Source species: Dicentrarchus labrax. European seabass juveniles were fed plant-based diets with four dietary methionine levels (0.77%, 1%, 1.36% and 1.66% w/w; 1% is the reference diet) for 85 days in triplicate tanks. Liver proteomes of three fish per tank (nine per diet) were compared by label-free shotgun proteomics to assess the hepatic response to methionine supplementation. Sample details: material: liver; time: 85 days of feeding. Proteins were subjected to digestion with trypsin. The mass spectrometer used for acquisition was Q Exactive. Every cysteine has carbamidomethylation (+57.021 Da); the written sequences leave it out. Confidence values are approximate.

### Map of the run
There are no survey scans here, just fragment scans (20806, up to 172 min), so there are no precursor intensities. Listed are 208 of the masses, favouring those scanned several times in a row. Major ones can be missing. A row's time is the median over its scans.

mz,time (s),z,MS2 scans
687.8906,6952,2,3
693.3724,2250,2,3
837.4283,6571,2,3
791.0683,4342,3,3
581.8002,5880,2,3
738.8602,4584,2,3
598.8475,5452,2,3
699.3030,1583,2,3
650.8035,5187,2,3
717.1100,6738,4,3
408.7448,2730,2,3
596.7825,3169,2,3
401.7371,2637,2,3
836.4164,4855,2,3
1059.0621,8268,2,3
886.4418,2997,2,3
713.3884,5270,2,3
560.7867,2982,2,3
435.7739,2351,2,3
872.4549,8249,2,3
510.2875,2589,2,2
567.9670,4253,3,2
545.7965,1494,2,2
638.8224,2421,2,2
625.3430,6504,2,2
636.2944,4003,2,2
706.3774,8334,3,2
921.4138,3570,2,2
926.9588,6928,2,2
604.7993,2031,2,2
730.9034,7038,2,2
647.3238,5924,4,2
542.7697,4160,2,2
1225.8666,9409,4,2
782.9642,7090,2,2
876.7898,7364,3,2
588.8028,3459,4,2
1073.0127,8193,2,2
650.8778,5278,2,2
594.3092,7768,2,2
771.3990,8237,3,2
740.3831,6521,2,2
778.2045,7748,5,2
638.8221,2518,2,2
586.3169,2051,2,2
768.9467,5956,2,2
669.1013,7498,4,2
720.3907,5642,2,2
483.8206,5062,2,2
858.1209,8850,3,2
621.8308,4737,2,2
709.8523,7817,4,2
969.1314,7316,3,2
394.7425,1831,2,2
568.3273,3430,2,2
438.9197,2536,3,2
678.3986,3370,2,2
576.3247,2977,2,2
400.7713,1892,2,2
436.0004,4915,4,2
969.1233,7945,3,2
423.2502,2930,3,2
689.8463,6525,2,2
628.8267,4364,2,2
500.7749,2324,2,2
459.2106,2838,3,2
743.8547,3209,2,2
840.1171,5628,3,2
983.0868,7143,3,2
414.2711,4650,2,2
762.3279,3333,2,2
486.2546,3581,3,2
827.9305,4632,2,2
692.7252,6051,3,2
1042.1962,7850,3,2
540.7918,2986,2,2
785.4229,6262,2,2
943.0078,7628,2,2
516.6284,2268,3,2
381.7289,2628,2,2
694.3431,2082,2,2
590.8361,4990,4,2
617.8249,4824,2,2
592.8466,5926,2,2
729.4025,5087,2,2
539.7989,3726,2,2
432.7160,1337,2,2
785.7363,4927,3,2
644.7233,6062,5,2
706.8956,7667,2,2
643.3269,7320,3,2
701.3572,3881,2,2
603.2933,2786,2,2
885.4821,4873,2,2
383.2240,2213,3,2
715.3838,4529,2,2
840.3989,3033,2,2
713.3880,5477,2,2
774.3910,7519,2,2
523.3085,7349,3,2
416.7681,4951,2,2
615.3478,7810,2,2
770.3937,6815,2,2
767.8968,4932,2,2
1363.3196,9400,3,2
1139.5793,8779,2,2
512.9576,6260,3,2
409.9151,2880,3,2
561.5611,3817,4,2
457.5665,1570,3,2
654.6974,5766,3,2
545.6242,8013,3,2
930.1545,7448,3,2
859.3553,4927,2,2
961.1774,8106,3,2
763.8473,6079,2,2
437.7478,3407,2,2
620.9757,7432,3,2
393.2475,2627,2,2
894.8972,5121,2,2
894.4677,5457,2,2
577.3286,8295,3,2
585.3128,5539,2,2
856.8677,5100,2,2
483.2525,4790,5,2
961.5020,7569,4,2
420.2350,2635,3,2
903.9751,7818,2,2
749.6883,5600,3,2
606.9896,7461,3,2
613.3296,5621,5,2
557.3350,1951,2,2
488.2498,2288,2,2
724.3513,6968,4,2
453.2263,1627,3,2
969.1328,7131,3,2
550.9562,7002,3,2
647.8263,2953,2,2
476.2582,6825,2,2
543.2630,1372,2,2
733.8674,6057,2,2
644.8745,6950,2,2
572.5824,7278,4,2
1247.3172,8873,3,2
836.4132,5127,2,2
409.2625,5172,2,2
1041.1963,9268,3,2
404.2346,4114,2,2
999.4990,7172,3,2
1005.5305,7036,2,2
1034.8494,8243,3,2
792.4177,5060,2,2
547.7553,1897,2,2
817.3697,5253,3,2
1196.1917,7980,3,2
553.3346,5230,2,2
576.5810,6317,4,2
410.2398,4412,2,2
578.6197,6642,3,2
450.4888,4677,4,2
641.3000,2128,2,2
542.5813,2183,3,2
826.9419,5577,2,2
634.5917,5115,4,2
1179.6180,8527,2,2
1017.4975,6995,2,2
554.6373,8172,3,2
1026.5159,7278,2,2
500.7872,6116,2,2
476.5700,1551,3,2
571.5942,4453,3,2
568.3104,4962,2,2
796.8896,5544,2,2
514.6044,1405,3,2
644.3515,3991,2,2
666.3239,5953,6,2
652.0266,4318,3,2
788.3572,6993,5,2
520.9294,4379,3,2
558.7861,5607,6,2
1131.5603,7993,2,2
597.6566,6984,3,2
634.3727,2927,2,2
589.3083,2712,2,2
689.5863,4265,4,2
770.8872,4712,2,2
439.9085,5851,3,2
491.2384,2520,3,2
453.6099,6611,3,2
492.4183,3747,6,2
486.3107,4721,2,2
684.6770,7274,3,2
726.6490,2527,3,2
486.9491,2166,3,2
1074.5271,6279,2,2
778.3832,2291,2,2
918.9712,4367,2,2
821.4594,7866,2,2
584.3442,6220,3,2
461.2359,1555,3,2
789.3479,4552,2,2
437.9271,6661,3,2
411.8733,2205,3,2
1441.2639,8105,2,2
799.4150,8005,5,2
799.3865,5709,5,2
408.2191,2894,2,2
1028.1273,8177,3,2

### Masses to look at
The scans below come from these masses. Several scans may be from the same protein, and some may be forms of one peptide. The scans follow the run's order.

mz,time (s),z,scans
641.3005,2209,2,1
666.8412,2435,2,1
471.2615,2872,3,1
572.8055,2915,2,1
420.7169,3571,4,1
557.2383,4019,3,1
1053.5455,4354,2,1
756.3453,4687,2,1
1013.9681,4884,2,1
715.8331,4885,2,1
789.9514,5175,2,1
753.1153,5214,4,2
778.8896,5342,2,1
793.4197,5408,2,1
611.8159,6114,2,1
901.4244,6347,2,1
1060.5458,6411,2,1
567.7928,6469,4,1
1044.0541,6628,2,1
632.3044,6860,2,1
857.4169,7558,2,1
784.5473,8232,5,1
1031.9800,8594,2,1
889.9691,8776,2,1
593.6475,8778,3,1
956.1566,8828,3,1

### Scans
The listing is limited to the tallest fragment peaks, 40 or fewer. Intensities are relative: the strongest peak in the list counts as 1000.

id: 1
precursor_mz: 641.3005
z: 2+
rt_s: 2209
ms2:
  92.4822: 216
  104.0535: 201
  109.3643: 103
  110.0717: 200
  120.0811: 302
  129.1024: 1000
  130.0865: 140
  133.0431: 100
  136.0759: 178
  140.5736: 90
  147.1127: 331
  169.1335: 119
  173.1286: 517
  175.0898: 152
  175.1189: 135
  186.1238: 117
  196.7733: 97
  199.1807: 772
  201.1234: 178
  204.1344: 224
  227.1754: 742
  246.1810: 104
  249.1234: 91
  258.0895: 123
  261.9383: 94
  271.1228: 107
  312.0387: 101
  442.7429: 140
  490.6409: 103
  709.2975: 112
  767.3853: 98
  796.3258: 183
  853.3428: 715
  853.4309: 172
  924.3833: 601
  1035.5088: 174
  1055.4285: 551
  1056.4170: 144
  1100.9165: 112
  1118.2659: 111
Marked peaks:
* 175.1189 = y1 +R
* 709.2975 = y6
* 796.3258 = y7 +S
* 853.3428 = y8 +G
* 924.3833 = y9 +A
* 1055.4285 = y10 +M
* 227.1754 = b2 +LL
* 199.1807 = a2
* 104.0535 = M immonium
* 133.0431 = C(cam) immonium
Peptide matches:
#1 LLMAGSGCESTR [99%]

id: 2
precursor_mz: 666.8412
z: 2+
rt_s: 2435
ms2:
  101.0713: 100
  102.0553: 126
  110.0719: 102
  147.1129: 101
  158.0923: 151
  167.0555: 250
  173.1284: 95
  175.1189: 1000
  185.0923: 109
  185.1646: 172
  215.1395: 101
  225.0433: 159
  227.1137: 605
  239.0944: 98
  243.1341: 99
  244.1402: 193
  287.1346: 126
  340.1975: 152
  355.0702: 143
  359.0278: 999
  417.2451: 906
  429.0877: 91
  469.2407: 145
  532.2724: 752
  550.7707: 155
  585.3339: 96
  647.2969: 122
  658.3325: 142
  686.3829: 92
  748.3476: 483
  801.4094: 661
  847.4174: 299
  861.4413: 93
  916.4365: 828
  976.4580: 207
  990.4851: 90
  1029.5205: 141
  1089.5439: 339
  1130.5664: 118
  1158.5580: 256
Marked peaks:
* 175.1189 = y1 +R
* 417.2451 = y3 +LE
* 532.2724 = y4 +D
* 647.2969 = y5 +D
* 748.3476 = y6 +T
* 847.4174 = y7 +V
* 976.4580 = y8 +E
* 1089.5439 = y9 +L
* 244.1402 = b2 +SR
* 585.3339 = b5 +LEV
* 686.3829 = b6 +T
* 801.4094 = b7 +D
* 916.4365 = b8 +D
* 1029.5205 = b9 +L
* 1158.5580 = b10 +E
* 158.0923 = y1-17
* 287.1346 = y2-17
* 227.1137 = b2-17
* 340.1975 = b3-17
* 469.2407 = b4-17
* 1130.5664 = a10
* 658.3325 = p-17^2
* 215.1395 = LE-28 internal
* 243.1341 = LE internal
* 102.0553 = E immonium
Peptide matches:
#1 SRLEVTDDLER [99%]

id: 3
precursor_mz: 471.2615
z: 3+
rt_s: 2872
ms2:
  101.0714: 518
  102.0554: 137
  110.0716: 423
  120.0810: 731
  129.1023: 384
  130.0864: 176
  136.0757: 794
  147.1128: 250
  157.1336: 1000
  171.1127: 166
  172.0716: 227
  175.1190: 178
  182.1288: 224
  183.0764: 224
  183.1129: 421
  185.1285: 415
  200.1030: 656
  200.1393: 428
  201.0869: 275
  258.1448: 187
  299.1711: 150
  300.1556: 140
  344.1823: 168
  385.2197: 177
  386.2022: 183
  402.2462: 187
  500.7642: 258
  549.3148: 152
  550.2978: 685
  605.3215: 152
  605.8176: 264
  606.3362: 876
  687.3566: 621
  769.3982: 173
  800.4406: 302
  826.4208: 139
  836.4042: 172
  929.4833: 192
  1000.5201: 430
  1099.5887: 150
Marked peaks:
* 147.1128 = y1 +K
* 550.2978 = y4 +FQQ
* 687.3566 = y5 +H
* 344.1823 = y5^2
* 800.4406 = y6 +I
* 929.4833 = y7 +E
* 1000.5201 = y8 +A
* 500.7642 = y8^2
* 1099.5887 = y9 +V
* 185.1285 = b2 +LA
* 129.1023 = y1-18
* 130.0864 = y1-17
* 258.1448 = y2-17
* 385.2197 = y3-18
* 386.2022 = y3-17
* 605.3215 = y10-18^2
* 605.8176 = y10-17^2
* 157.1336 = a2
* 171.1127 = VA internal
* 183.0764 = AE-18 internal
* 200.1030 = AQ internal
* 201.0869 = AE internal
* 299.1711 = AQV internal
* 300.1556 = VAE internal
* 101.0714 = Q immonium
* 102.0554 = E immonium
* 110.0716 = H immonium
* 120.0810 = F immonium
Peptide matches:
#1 LAQVAEIHFQQK [99%]

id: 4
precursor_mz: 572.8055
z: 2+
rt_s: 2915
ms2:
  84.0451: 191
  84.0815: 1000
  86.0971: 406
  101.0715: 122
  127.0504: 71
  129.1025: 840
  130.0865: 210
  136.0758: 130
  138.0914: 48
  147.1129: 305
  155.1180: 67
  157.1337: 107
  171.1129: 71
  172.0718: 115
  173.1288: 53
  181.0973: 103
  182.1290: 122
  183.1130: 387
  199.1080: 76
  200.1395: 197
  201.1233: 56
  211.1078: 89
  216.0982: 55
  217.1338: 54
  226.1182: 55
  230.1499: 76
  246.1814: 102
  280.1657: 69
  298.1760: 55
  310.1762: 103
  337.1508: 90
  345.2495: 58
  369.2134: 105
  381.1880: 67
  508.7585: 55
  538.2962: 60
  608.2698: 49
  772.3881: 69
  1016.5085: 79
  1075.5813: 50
Marked peaks:
* 147.1129 = y1 +K
* 310.1762 = y2 +Y
* 772.3881 = y6
* 1016.5085 = y8 +PF
* 508.7585 = y8^2
* 129.1025 = y1-18
* 130.0865 = y1-17
* 84.0451 = E-18 immonium
* 84.0815 = K-17 immonium
* 136.0758 = Y immonium
Peptide matches:
#1 KPFSEFVYK [99%]

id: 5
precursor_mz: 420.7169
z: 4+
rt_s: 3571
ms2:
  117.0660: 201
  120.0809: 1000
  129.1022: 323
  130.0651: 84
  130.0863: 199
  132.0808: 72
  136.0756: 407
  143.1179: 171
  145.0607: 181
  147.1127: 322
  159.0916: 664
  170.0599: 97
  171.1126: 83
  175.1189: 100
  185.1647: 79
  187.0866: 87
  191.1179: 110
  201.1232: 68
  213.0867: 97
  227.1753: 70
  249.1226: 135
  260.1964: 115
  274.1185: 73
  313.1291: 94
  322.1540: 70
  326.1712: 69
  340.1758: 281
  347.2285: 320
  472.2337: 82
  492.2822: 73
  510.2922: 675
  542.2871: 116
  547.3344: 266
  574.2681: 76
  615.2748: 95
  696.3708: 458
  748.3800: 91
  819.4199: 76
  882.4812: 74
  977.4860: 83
Marked peaks:
* 175.1189 = y1 +R
* 542.2871 = y4 +HVM
* 615.2748 = b6
* 120.0809 = b2-18^2
Peptide matches:
#1 KQGDEGVPDLVHVMR [55%]
#2 KSDKSNSGTLEGSEIK [10%]
#3 something unlisted [35%]
The evidence is split between these peptides.

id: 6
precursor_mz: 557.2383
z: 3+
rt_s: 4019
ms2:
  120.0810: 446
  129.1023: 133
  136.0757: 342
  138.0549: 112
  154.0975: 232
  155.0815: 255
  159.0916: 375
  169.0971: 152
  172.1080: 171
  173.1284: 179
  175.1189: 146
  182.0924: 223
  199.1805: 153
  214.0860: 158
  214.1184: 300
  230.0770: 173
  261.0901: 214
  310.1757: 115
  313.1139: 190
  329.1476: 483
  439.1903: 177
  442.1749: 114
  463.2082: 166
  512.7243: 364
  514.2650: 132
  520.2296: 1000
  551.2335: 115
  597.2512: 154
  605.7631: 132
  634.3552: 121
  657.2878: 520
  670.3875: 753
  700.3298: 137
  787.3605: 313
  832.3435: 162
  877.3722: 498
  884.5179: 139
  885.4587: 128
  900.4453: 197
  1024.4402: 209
Marked peaks:
* 175.1189 = y1 +R
* 463.2082 = y4 +GAC
* 520.2296 = y5 +G
* 657.2878 = y6 +H
* 329.1476 = y6^2
* 877.3722 = y8 +GY
* 439.1903 = y8^2
* 1024.4402 = y9 +F
* 512.7243 = y9^2
* 605.7631 = y10^2 +W
* 597.2512 = y10-17^2
* 182.0924 = b2-18
* 442.1749 = b4-18
* 832.3435 = b7-18
* 172.1080 = a2
* 551.2335 = p-18^3
* 261.0901 = ME internal
* 120.0810 = F immonium
* 136.0757 = Y immonium
* 159.0916 = W immonium
Peptide matches:
#1 QAMEWFGYHGGACR [99%]

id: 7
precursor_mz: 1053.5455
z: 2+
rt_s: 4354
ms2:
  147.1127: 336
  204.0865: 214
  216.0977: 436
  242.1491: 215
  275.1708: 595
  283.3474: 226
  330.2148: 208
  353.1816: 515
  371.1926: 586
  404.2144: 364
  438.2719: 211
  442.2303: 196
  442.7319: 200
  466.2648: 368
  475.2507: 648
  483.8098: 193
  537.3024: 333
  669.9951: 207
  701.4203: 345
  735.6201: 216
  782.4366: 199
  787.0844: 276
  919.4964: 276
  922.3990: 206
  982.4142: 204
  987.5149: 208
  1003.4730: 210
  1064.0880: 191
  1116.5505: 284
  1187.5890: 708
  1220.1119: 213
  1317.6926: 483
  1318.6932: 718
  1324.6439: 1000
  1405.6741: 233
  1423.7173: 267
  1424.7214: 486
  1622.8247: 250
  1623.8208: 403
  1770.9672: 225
Marked peaks:
* 147.1127 = y1 +K
* 275.1708 = y3 +GA
* 404.2144 = y4 +E
* 475.2507 = y5 +A
* 701.4203 = y7 +LI
* 987.5149 = y10 +NGD
* 1116.5505 = y11 +E
* 1187.5890 = y12 +A
* 1324.6439 = y13 +H
* 1423.7173 = y14 +V
* 1622.8247 = y16 +AQ
* 371.1926 = b4
* 782.4366 = b8
* 919.4964 = b9 +H
* 1405.6741 = b14
* 353.1816 = b4-18
* 466.2648 = b5-18
* 537.3024 = b6-18
* 242.1491 = IGA internal
* 1623.8208 = y16+i
Peptide matches:
#1 EIGAIAQVHAENGDLIAEGAK [99%]

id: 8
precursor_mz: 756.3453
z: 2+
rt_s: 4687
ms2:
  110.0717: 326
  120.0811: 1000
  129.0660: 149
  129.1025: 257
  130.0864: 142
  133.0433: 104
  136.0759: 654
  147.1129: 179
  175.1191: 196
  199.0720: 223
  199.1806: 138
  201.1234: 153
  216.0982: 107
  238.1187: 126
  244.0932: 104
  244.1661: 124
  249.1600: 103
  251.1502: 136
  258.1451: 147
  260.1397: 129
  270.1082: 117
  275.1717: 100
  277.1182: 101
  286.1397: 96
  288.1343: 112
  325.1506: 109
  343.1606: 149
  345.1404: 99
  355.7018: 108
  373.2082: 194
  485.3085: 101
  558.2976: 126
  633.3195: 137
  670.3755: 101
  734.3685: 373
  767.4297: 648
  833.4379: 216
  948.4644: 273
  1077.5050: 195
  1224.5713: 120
Marked peaks:
* 175.1191 = y1 +R
* 633.3195 = y5
* 734.3685 = y6 +T
* 833.4379 = y7 +V
* 948.4644 = y8 +D
* 1077.5050 = y9 +E
* 1224.5713 = y10 +F
* 199.0720 = b2-18
* 270.1082 = b3-18
* 120.0811 = F immonium
Peptide matches:
#1 ESAFEDVTLESER [99%]

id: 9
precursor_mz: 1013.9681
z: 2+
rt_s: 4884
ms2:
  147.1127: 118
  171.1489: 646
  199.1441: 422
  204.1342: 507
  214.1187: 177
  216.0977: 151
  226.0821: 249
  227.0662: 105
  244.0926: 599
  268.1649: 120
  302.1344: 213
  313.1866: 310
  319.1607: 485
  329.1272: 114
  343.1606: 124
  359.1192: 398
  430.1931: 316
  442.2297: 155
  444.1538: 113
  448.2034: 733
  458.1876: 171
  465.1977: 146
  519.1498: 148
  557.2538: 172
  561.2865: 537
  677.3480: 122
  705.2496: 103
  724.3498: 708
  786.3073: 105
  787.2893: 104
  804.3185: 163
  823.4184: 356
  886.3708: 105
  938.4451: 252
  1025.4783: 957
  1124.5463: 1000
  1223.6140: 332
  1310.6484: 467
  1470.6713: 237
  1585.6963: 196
Marked peaks:
* 147.1127 = y1 +K
* 204.1342 = y2 +G
* 319.1607 = y3 +N[Deamidated]
* 448.2034 = y4 +E
* 561.2865 = y5 +I
* 724.3498 = y6 +Y
* 823.4184 = y7 +V
* 938.4451 = y8 +D
* 1025.4783 = y9 +S
* 1124.5463 = y10 +V
* 1223.6140 = y11 +V
* 1310.6484 = y12 +S
* 1470.6713 = y13 +C
* 1585.6963 = y14 +D
* 199.1441 = b2 +VV
* 313.1866 = b3 +N
* 442.2297 = b4 +E
* 557.2538 = b5 +D
* 804.3185 = b7 +CS
* 302.1344 = y3-17
* 430.1931 = y4-18
* 786.3073 = b7-18
* 787.2893 = b7-17
* 171.1489 = a2
* 214.1187 = VN internal
* 216.0977 = NE-28 internal
* 226.0821 = NE-18 internal
* 244.0926 = NE internal
* 343.1606 = VNE internal
* 359.1192 = NED internal
* 458.1876 = VNED internal
* 465.1977 = SDVY internal
* 519.1498 = NEDC internal
Peptide matches:
#1 VVNEDCSVVSDVYIEN[Deamidated]GK [99%]

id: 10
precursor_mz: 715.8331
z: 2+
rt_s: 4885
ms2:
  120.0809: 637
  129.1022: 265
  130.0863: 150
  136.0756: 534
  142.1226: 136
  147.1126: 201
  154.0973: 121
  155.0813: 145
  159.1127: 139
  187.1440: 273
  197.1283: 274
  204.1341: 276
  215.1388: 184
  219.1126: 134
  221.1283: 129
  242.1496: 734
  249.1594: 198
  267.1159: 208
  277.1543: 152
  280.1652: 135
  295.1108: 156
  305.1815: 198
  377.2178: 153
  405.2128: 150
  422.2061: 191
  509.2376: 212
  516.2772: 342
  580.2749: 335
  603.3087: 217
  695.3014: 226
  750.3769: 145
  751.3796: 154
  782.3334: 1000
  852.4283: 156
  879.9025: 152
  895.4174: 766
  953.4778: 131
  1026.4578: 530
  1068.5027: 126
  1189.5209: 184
Marked peaks:
* 147.1126 = y1 +K
* 422.2061 = y4 +GSM
* 509.2376 = y5 +S
* 580.2749 = y6 +A
* 695.3014 = y7 +D
* 782.3334 = y8 +S
* 895.4174 = y9 +I
* 1026.4578 = y10 +M
* 1189.5209 = y11 +Y
* 242.1496 = b3 +GAL
* 405.2128 = b4 +Y
* 129.1022 = y1-18
* 130.0863 = y1-17
* 377.2178 = a4
* 249.1594 = LY-28 internal
* 267.1159 = YM-28 internal
* 277.1543 = LY internal
* 295.1108 = YM internal
* 136.0756 = Y immonium
Peptide matches:
#1 GALYMISDASGSMK [99%]
Probable co-eluting peptide: LTFDTTFSPNTGK/2 at m/z 714.85, with y2 204.1341, b2 215.1388, y3 305.1815, y5 516.2772, y6 603.3087, y7 750.3769

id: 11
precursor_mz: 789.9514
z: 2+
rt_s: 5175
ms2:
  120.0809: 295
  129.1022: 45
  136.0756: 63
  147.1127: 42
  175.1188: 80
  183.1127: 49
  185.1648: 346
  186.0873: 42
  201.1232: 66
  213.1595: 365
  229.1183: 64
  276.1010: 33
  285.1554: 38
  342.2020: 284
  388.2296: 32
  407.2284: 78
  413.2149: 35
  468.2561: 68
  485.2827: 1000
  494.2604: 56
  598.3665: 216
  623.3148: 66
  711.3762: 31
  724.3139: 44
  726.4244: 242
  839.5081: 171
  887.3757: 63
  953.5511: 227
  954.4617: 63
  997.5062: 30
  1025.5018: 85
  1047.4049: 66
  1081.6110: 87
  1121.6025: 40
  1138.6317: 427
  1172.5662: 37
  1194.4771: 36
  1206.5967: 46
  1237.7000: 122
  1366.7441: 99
Marked peaks:
* 175.1188 = y1 +R
* 388.2296 = y4 +GGV
* 485.2827 = y5 +P
* 598.3665 = y6 +I
* 726.4244 = y7 +Q
* 839.5081 = y8 +L
* 953.5511 = y9 +N
* 1081.6110 = y10 +Q
* 1138.6317 = y11 +G
* 1237.7000 = y12 +V
* 1366.7441 = y13 +E
* 213.1595 = b2 +IV
* 342.2020 = b3 +E
* 468.2561 = y5-17
* 1121.6025 = y11-17
* 185.1648 = a2
* 186.0873 = GQ internal
* 201.1232 = VE-28 internal
* 229.1183 = VE internal
* 285.1554 = VGQ internal
* 413.2149 = GQNL internal
Peptide matches:
#1 IVEVGQNLQIPGGVR [99%]

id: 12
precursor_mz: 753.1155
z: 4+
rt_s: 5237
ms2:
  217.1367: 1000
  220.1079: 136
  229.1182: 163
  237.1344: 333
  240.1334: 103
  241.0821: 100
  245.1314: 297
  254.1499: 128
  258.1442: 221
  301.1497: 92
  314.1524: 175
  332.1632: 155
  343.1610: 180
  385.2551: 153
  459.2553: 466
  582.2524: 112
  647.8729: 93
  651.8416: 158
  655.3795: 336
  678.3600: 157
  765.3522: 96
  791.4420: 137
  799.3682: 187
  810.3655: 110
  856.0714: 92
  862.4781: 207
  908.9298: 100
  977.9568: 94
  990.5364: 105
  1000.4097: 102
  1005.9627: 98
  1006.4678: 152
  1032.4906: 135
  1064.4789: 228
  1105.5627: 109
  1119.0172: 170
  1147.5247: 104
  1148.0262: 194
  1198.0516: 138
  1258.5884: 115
Marked peaks:
* 1032.4906 = y9
* 1258.5884 = y11 +PE
* 908.9298 = y15^2
* 1005.9627 = y17^2 +GH
* 1119.0172 = y19^2 +PE
* 1147.5247 = y20^2 +G
* 765.3522 = y20^3
* 1198.0516 = y21^2 +T
* 245.1314 = b2 +ML
* 332.1632 = b3 +S
* 314.1524 = b3-18
* 217.1367 = a2
* 240.1334 = SLG-18 internal
* 258.1442 = SLG internal
* 301.1497 = ATQ internal
* 1006.4678 = y17^2+i
* 1148.0262 = y20^2+i
Peptide matches:
#1 MLSLGITGPEGHELCRPEEVEAEATQR [90%]

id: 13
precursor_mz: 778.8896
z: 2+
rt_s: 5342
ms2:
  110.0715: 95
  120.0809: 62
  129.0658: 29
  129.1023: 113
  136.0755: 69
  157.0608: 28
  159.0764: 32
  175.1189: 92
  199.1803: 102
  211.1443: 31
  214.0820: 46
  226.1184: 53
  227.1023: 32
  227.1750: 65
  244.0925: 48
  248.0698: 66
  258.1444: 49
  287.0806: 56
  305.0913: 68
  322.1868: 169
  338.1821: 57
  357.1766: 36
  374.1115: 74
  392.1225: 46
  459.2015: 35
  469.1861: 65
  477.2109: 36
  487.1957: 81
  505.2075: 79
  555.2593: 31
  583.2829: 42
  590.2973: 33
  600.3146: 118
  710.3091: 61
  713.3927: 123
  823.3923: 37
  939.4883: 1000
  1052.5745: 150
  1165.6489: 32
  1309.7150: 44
Marked peaks:
* 175.1189 = y1 +R
* 600.3146 = y5
* 713.3927 = y6 +L
* 939.4883 = y8 +PE
* 1052.5745 = y9 +L
* 1165.6489 = y10 +L
* 1309.7150 = y12 +GS
* 248.0698 = b2 +SC
* 305.0913 = b3 +G
* 392.1225 = b4 +S
* 505.2075 = b5 +L
* 583.2829 = y5-17
* 287.0806 = b3-18
* 374.1115 = b4-18
* 487.1957 = b5-18
* 477.2109 = a5
* 199.1803 = LL-28 internal
* 211.1443 = LP internal
* 226.1184 = PQ internal
* 227.1023 = PE internal
* 227.1750 = LL internal
* 258.1444 = GSL internal
Peptide matches:
#1 SCGSLLPELPQAER [99%]

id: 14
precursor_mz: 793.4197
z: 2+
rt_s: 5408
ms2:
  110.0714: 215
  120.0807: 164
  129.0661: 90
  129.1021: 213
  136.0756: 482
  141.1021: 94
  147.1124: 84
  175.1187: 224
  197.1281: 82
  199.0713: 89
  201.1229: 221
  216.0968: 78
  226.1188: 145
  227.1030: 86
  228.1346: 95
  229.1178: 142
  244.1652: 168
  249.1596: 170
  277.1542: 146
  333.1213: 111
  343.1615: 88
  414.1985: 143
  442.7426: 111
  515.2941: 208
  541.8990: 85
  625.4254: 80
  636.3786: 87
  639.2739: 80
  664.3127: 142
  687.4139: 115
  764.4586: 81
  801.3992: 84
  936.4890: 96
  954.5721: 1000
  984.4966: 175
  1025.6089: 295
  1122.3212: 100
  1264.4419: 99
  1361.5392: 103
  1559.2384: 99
Marked peaks:
* 175.1187 = y1 +R
* 687.4139 = y6
* 954.5721 = y9 +PGL
* 1025.6089 = y10 +A
* 229.1178 = b2 +DL
* 343.1615 = b3 +N
* 414.1985 = b4 +A
* 201.1229 = a2
* 226.1188 = APG internal
* 333.1213 = NAM[Oxidation] internal
Peptide matches:
#1 DLNAM[Oxidation]APGLTIQAVR [99%]

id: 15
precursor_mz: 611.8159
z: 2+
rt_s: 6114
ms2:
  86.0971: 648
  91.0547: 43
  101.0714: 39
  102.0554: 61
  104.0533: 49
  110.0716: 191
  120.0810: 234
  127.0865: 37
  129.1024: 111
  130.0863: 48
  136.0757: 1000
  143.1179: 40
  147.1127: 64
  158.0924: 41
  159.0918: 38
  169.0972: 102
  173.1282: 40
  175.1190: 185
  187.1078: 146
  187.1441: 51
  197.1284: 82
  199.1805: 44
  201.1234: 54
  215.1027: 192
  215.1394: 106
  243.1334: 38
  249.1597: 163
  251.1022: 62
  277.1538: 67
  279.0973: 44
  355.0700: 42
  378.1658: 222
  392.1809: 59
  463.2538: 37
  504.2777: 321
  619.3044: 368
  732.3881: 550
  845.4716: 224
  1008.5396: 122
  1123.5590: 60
Marked peaks:
* 175.1190 = y1 +R
* 504.2777 = y4 +SLE
* 619.3044 = y5 +D
* 732.3881 = y6 +L
* 845.4716 = y7 +L
* 1008.5396 = y8 +Y
* 1123.5590 = y9 +D
* 215.1027 = b2 +VD
* 378.1658 = b3 +Y
* 158.0924 = y1-17
* 187.1078 = a2
* 173.1282 = SL-28 internal
* 201.1234 = SL internal
* 215.1394 = LE-28 internal
* 243.1334 = LE internal
* 249.1597 = YL-28 internal
* 251.1022 = DY-28 internal
* 277.1538 = YL internal
* 279.0973 = DY internal
* 392.1809 = DYL internal
* 86.0971 = L/I immonium
* 102.0554 = E immonium
* 136.0757 = Y immonium
Peptide matches:
#1 VDYLLDSLER [90%]

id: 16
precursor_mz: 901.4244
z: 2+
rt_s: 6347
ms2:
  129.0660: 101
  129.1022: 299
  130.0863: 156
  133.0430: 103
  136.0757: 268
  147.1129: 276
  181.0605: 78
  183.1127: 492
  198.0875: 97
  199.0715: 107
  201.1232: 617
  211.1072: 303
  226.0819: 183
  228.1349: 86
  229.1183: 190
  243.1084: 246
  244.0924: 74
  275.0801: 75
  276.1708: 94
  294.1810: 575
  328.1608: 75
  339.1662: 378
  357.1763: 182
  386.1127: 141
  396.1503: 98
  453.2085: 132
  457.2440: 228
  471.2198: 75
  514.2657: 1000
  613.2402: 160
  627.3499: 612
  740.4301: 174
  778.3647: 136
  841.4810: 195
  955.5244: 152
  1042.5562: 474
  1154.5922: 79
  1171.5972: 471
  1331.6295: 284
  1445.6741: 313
Marked peaks:
* 147.1129 = y1 +K
* 294.1810 = y2 +F
* 457.2440 = y3 +Y
* 514.2657 = y4 +G
* 627.3499 = y5 +L
* 740.4301 = y6 +L
* 841.4810 = y7 +T
* 955.5244 = y8 +N
* 1042.5562 = y9 +S
* 1171.5972 = y10 +E
* 1331.6295 = y11 +C
* 1445.6741 = y12 +N
* 229.1183 = b2 +EV
* 357.1763 = b3 +Q
* 471.2198 = b4 +N
* 129.1022 = y1-18
* 130.0863 = y1-17
* 276.1708 = y2-18
* 778.3647 = y13-18^2
* 211.1072 = b2-18
* 339.1662 = b3-18
* 453.2085 = b4-18
* 613.2402 = b5-18
* 201.1232 = a2
* 228.1349 = VQ internal
* 243.1084 = QN internal
* 275.0801 = NC internal
* 133.0430 = C(cam) immonium
* 136.0757 = Y immonium
Peptide matches:
#1 EVQNCESNTLLGYFK [99%]

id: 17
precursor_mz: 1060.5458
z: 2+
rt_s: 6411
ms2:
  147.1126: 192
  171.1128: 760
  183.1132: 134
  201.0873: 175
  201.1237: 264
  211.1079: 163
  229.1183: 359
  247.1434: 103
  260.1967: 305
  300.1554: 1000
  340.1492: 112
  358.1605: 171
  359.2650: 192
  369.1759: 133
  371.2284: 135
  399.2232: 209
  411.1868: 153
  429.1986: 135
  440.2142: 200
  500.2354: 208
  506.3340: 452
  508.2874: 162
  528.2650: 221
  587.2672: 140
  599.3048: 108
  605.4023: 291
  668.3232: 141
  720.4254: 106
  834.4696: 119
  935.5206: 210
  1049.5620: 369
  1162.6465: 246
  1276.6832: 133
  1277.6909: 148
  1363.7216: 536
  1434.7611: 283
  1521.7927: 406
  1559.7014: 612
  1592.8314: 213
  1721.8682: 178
Marked peaks:
* 147.1126 = y1 +K
* 260.1967 = y2 +L
* 359.2650 = y3 +V
* 506.3340 = y4 +F
* 605.4023 = y5 +V
* 720.4254 = y6 +D
* 834.4696 = y7 +N
* 935.5206 = y8 +T
* 1049.5620 = y9 +N
* 1162.6465 = y10 +L
* 1276.6832 = y11 +N
* 1363.7216 = y12 +S
* 1434.7611 = y13 +A
* 1521.7927 = y14 +S
* 1592.8314 = y15 +A
* 1721.8682 = y16 +E
* 171.1128 = b2 +AV
* 300.1554 = b3 +E
* 399.2232 = b4 +V
* 528.2650 = b5 +E
* 599.3048 = b6 +A
* 668.3232 = b7-18
* 371.2284 = a4
* 201.0873 = EA internal
* 201.1237 = VE-28 internal
* 211.1079 = VE-18 internal
* 229.1183 = VE internal
* 247.1434 = VF internal
* 340.1492 = EVE-18 internal
* 358.1605 = EVE internal
* 429.1986 = EVEA internal
* 1277.6909 = y11+i
Peptide matches:
#1 AVEVEASASNLNTNDVFVLK [99%]

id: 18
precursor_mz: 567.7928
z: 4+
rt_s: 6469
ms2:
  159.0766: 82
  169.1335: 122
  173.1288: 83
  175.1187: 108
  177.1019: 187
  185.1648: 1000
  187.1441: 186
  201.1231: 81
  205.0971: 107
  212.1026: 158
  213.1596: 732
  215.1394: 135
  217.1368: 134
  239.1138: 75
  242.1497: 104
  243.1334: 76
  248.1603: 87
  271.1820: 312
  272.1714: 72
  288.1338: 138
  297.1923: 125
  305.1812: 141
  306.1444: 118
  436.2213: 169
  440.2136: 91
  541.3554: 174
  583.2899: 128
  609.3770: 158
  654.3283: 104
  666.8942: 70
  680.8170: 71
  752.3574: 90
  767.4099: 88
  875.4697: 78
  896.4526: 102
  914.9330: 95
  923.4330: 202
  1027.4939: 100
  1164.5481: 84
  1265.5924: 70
Marked peaks:
* 248.1603 = y2 +TK
* 305.1812 = y3 +G
* 436.2213 = y4 +M
* 583.2899 = y5 +F
* 654.3283 = y6 +A
* 767.4099 = y7 +L
* 896.4526 = y8 +E
* 1027.4939 = y9 +M
* 1164.5481 = y10 +H
* 1265.5924 = y11 +T
* 752.3574 = y13^2 +TH
* 923.4330 = y17^2
* 213.1596 = b2 +LV
* 440.2136 = y8-17^2
* 185.1648 = a2
* 159.0766 = GT internal
* 212.1026 = PGG internal
* 215.1394 = EL-28 internal
* 239.1138 = TH internal
* 243.1334 = EL internal
Peptide matches:
#1 LVIPGGIDTHTHMELAFMGTK [99%]

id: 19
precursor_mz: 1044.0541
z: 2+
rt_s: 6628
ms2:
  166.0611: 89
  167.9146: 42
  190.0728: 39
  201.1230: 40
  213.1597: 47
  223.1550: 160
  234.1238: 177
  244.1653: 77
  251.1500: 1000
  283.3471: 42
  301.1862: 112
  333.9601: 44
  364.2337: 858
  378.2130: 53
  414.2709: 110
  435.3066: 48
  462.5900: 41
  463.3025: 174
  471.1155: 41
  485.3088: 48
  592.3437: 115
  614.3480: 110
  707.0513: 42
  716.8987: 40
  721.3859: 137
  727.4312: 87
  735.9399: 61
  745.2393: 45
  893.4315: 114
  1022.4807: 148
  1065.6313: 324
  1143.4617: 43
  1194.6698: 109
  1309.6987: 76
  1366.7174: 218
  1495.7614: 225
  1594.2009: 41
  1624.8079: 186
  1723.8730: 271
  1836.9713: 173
Marked peaks:
* 244.1653 = y2 +PK
* 301.1862 = y3 +G
* 414.2709 = y4 +L
* 485.3088 = y5 +A
* 614.3480 = y6 +E
* 727.4312 = y7 +I
* 1065.6313 = y11
* 1194.6698 = y12 +E
* 1309.6987 = y13 +D
* 1366.7174 = y14 +G
* 1495.7614 = y15 +E
* 1624.8079 = y16 +E
* 1723.8730 = y17 +V
* 1836.9713 = y18 +I
* 251.1500 = b2 +LH
* 364.2337 = b3 +I
* 463.3025 = b4 +V
* 592.3437 = b5 +E
* 721.3859 = b6 +E
* 893.4315 = b8 +GD
* 1022.4807 = b9 +E
* 223.1550 = a2
* 435.3066 = a4
* 213.1597 = IV internal
Peptide matches:
#1 LHIVEEGDEPAAVIEALGPK [99%]

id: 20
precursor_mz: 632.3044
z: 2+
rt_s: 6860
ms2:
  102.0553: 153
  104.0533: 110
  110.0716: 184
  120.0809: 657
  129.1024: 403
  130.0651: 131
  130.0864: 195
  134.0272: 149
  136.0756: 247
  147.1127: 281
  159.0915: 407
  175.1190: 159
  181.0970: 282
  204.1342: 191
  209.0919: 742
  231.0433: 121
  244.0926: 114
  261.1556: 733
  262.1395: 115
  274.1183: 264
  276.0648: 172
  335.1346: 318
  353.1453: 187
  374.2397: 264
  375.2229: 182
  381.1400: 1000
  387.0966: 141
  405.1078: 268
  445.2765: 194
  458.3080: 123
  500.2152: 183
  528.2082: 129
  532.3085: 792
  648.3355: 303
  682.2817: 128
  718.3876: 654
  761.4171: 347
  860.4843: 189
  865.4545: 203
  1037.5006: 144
Marked peaks:
* 147.1127 = y1 +K
* 204.1342 = y2 +G
* 261.1556 = y3 +G
* 374.2397 = y4 +L
* 445.2765 = y5 +A
* 532.3085 = y6 +S
* 718.3876 = y7 +W
* 865.4545 = y8 +F
* 1037.5006 = y10 +GD
* 129.1024 = y1-18
* 130.0864 = y1-17
* 209.0919 = b2-18
* 381.1400 = b4-18
* 528.2082 = b5-18
* 102.0553 = a1
* 274.1183 = WS internal
* 120.0809 = F immonium
* 159.0915 = W immonium
Peptide matches:
#1 EPGDFWSALGGK [99%]

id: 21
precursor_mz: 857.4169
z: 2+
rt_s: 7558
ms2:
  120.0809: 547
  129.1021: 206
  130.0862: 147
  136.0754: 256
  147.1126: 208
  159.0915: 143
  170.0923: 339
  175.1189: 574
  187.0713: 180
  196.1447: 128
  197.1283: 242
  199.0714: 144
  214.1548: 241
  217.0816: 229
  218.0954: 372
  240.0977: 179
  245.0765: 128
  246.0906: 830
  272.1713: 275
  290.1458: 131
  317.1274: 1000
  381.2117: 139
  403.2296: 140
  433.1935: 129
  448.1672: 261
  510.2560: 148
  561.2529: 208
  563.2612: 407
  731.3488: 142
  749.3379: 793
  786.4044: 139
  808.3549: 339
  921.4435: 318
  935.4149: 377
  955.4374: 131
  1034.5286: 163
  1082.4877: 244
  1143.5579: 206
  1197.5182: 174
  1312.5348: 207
Marked peaks:
* 246.0906 = b2 +NM
* 317.1274 = b3 +A
* 448.1672 = b4 +M
* 561.2529 = b5 +L
* 218.0954 = a2
Peptide matches:
#1 NMAMLVEQQAHDILT [90%]

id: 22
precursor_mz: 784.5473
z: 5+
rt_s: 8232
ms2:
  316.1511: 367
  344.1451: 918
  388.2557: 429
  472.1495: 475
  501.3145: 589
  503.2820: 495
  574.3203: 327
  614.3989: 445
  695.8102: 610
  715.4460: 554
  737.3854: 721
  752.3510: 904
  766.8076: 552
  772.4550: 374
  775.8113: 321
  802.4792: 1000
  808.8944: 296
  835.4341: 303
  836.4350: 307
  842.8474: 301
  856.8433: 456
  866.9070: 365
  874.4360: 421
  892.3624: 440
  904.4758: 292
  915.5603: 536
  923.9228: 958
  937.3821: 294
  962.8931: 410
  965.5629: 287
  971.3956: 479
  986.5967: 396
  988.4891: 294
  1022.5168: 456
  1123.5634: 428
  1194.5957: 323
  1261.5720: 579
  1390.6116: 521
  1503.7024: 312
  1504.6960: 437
Marked peaks:
* 388.2557 = y3 +QLK
* 503.2820 = y4 +D
* 574.3203 = y5 +A
* 737.3854 = y6 +Y
* 874.4360 = y7 +H
* 1261.5720 = y10 +EEE
* 1390.6116 = y11 +E
* 695.8102 = y11^2
* 1503.7024 = y12 +L
* 752.3510 = y12^2
* 808.8944 = y13^2 +I
* 923.9228 = y15^2 +DD
* 472.1495 = b5-18
* 775.8113 = b15-17^2
* 856.8433 = b16-18^2
* 892.3624 = b17-18^2
* 971.3956 = b19-18^2
* 316.1511 = SID internal
* 344.1451 = IDD internal
* 1504.6960 = y12+i
Peptide matches:
#1 EMGDGLQSAGHHMDTYAASIDDILEEEEHYADQLK [90%]

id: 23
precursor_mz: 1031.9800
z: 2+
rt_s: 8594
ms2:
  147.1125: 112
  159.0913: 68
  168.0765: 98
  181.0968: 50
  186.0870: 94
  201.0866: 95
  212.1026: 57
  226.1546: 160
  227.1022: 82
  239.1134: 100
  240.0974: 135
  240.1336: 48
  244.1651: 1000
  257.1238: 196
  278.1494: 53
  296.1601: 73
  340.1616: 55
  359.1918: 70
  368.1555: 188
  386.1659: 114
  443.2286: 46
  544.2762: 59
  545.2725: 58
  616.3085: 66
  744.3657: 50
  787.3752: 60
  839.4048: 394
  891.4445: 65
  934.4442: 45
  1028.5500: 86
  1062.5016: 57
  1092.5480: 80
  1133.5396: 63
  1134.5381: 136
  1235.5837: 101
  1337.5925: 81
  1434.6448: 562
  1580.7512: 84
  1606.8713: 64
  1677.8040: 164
Marked peaks:
* 147.1125 = y1 +K
* 244.1651 = y2 +P
* 359.1918 = y3 +D
* 545.2725 = y4 +W
* 616.3085 = y5 +A
* 744.3657 = y6 +Q
* 1134.5381 = y9 +GWF
* 1235.5837 = y10 +T
* 1580.7512 = y13 +PTF
* 1677.8040 = y14 +P
* 839.4048 = y14^2
* 186.0870 = b2 +QG
* 257.1238 = b3 +A
* 386.1659 = b4 +E
* 226.1546 = y2-18
* 168.0765 = b2-18
* 239.1134 = b3-18
* 240.0974 = b3-17
* 368.1555 = b4-18
* 201.0866 = AE internal
* 227.1022 = EP internal
* 278.1494 = PPT-18 internal
* 296.1601 = PPT internal
* 443.2286 = PPTF internal
* 544.2762 = PPTFT internal
* 159.0913 = W immonium
Peptide matches:
#1 QGAEPPTFTGWFQAWDPK [90%]

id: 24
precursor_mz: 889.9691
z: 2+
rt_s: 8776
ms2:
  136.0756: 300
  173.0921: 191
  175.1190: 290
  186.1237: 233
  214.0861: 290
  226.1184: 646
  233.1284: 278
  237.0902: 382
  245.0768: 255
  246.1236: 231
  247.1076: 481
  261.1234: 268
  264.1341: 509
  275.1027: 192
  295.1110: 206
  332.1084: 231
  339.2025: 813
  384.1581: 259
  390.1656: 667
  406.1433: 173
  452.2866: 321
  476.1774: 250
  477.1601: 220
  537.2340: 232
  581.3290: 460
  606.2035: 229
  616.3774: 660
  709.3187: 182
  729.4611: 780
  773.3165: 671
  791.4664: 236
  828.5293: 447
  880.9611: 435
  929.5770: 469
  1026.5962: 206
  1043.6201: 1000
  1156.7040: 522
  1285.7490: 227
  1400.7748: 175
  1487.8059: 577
Marked peaks:
* 175.1190 = y1 +R
* 616.3774 = y5
* 729.4611 = y6 +I
* 828.5293 = y7 +V
* 929.5770 = y8 +T
* 1043.6201 = y9 +N
* 1156.7040 = y10 +L
* 1285.7490 = y11 +E
* 1400.7748 = y12 +D
* 1487.8059 = y13 +S
* 1026.5962 = y9-17
* 275.1027 = b2-17
* 476.1774 = b4-18
* 477.1601 = b4-17
* 606.2035 = b5-17
* 264.1341 = a2
* 880.9611 = p-18^2
* 245.0768 = DE internal
* 332.1084 = SDE internal
* 136.0756 = Y immonium
Peptide matches:
#1 QYSDELNTVISQLLR [99%]

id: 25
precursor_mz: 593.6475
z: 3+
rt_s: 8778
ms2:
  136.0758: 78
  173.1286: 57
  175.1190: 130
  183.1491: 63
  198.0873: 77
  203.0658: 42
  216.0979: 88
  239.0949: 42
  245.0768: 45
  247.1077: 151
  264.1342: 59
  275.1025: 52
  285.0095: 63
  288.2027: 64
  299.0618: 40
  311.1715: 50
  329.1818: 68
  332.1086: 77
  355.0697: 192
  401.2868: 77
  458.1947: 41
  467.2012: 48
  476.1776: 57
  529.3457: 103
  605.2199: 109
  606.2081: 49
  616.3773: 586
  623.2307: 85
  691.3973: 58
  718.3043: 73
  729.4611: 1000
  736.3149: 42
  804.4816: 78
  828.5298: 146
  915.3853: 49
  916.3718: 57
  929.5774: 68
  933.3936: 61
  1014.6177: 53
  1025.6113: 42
Same neutral mass as scan 24, at another charge and at about the same time. Recurring here: scan 24's y1, y5, y6, y7 and y8.
Marked peaks:
* 175.1190 = y1 +R
* 288.2027 = y2 +L
* 401.2868 = y3 +L
* 529.3457 = y4 +Q
* 616.3773 = y5 +S
* 729.4611 = y6 +I
* 828.5298 = y7 +V
* 929.5774 = y8 +T
* 623.2307 = b5
* 736.3149 = b6 +L
* 1025.6113 = y9-18
* 275.1025 = b2-17
* 476.1776 = b4-18
* 605.2199 = b5-18
* 606.2081 = b5-17
* 718.3043 = b6-18
* 933.3936 = b8-18
* 264.1342 = a2
* 198.0873 = NT-18 internal
* 203.0658 = SD internal
* 216.0979 = NT internal
* 245.0768 = DE internal
* 311.1715 = LNT-18 internal
* 329.1818 = LNT internal
* 332.1086 = SDE internal
* 136.0758 = Y immonium
Peptide matches:
#1 QYSDELNTVISQLLR [99%]

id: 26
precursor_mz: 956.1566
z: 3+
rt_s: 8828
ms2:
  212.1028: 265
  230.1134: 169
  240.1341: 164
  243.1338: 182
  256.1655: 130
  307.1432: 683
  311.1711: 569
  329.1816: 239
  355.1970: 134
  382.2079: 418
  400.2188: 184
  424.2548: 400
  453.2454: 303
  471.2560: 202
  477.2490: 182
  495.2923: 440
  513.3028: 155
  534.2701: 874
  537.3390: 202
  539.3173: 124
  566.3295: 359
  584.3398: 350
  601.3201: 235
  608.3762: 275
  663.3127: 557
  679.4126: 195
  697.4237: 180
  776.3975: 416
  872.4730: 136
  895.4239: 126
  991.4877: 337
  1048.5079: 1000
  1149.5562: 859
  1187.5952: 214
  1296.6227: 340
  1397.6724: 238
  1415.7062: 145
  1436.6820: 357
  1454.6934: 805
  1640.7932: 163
Marked peaks:
* 307.1432 = y2 +CK
* 477.2490 = y4 +GI
* 534.2701 = y5 +G
* 663.3127 = y6 +E
* 776.3975 = y7 +L
* 991.4877 = y9 +SQ
* 1048.5079 = y10 +G
* 1149.5562 = y11 +T
* 1296.6227 = y12 +F
* 1397.6724 = y13 +T
* 1454.6934 = y14 +G
* 1640.7932 = y16 +SV
* 230.1134 = b3 +AAS
* 329.1816 = b4 +V
* 400.2188 = b5 +A
* 471.2560 = b6 +A
* 584.3398 = b7 +L
* 697.4237 = b8 +L
* 1436.6820 = y14-18
* 212.1028 = b3-18
* 311.1711 = b4-18
* 382.2079 = b5-18
* 453.2454 = b6-18
* 566.3295 = b7-18
* 679.4126 = b8-18
* 243.1338 = EL internal
* 256.1655 = AAL internal
Peptide matches:
#1 AASVAALLGTELESVGTFTGSQLEGGICK [99%]
Probable co-eluting peptide: GLTLIEVWEGLTPEDIK/2 at m/z 957.02, with y5 601.3201, y8 872.4730, y10 1187.5952, y12 1415.7062

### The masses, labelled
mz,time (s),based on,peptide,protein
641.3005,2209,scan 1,LLMAGSGCESTR,hoga1
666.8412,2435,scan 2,SRLEVTDDLER,ppm1aa
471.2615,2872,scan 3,LAQVAEIHFQQK,erlin1
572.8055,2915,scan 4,KPFSEFVYK,Dihydropyrimidinase (A0A8C4F8V0)
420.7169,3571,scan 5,KQGDEGVPDLVHVMR (uncertain),"ppm1aa, if the peptide is right"
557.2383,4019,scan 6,QAMEWFGYHGGACR,hoga1
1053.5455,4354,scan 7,EIGAIAQVHAENGDLIAEGAK,Dihydropyrimidinase (A0A8C4F8V0)
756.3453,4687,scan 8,ESAFEDVTLESER,prpf40a
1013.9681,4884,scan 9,VVNEDCSVVSDVYIEN[Deamidated]GK,Dihydropyrimidinase (A0A8C4F8V0)
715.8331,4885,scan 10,GALYMISDASGSMK,Macrophage-capping protein (A0A8C4ELK4)
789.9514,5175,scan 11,IVEVGQNLQIPGGVR,Dihydropyrimidinase (A0A8C4F8V0)
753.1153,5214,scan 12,MLSLGITGPEGHELCRPEEVEAEATQR,Dihydropyrimidinase (A0A8C4F8V0)
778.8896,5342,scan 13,SCGSLLPELPQAER,lrpprc
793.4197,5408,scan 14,DLNAM[Oxidation]APGLTIQAVR,erlin1
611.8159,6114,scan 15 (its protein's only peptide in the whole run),VDYLLDSLER,Zgc:55733 (A0A8C4DR87) (rests on one peptide)
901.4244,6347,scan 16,EVQNCESNTLLGYFK,Macrophage-capping protein (A0A8C4ELK4)
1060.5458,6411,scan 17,AVEVEASASNLNTNDVFVLK,Macrophage-capping protein (A0A8C4ELK4)
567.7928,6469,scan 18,LVIPGGIDTHTHMELAFMGTK,Dihydropyrimidinase (A0A8C4F8V0)
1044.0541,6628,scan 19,LHIVEEGDEPAAVIEALGPK,a variant or close relative of Macrophage-capping protein (A0A8C4ELK4)
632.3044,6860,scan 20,EPGDFWSALGGK,Macrophage-capping protein (A0A8C4ELK4)
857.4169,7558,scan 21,NMAMLVEQQAHDILT,psmd13
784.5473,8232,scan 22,EMGDGLQSAGHHMDTYAASIDDILEEEEHYADQLK,snx4
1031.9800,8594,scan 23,QGAEPPTFTGWFQAWDPK,Macrophage-capping protein (A0A8C4ELK4)
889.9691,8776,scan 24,QYSDELNTVISQLLR,snx4
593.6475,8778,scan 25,QYSDELNTVISQLLR,snx4
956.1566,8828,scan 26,AASVAALLGTELESVGTFTGSQLEGGICK,iars2

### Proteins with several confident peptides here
- Scans 1 and 6: 2 peptides of 4-hydroxy-2-oxoglutarate aldolase, mitochondrial (hoga1, A0A8C4DU53). These scans cover residues 106-117 and 291-304 of its 328 residues.
- Scans 3 and 14: 2 peptides of Erlin-1 (erlin1, A0A8C4DJ37). These scans cover residues 157-171 and 223-234 of its 406 residues.
- Scans 4, 7, 9, 11, 12 and 18: 6 peptides of Dihydropyrimidinase (A0A8C4F8V0). These scans cover residues 14-46, 54-74, 180-200, 202-228 and 462-470 of its 528 residues.
- Scans 10, 16, 17, 19, 20 and 23: 6 peptides of Macrophage-capping protein (A0A8C4ELK4) or of its close relatives.
- Scans 22, 24 and 25: 2 peptides of PX domain-containing protein (snx4, A0A8C4EZA6). These scans cover residues 212-226 and 258-292 of its 438 residues.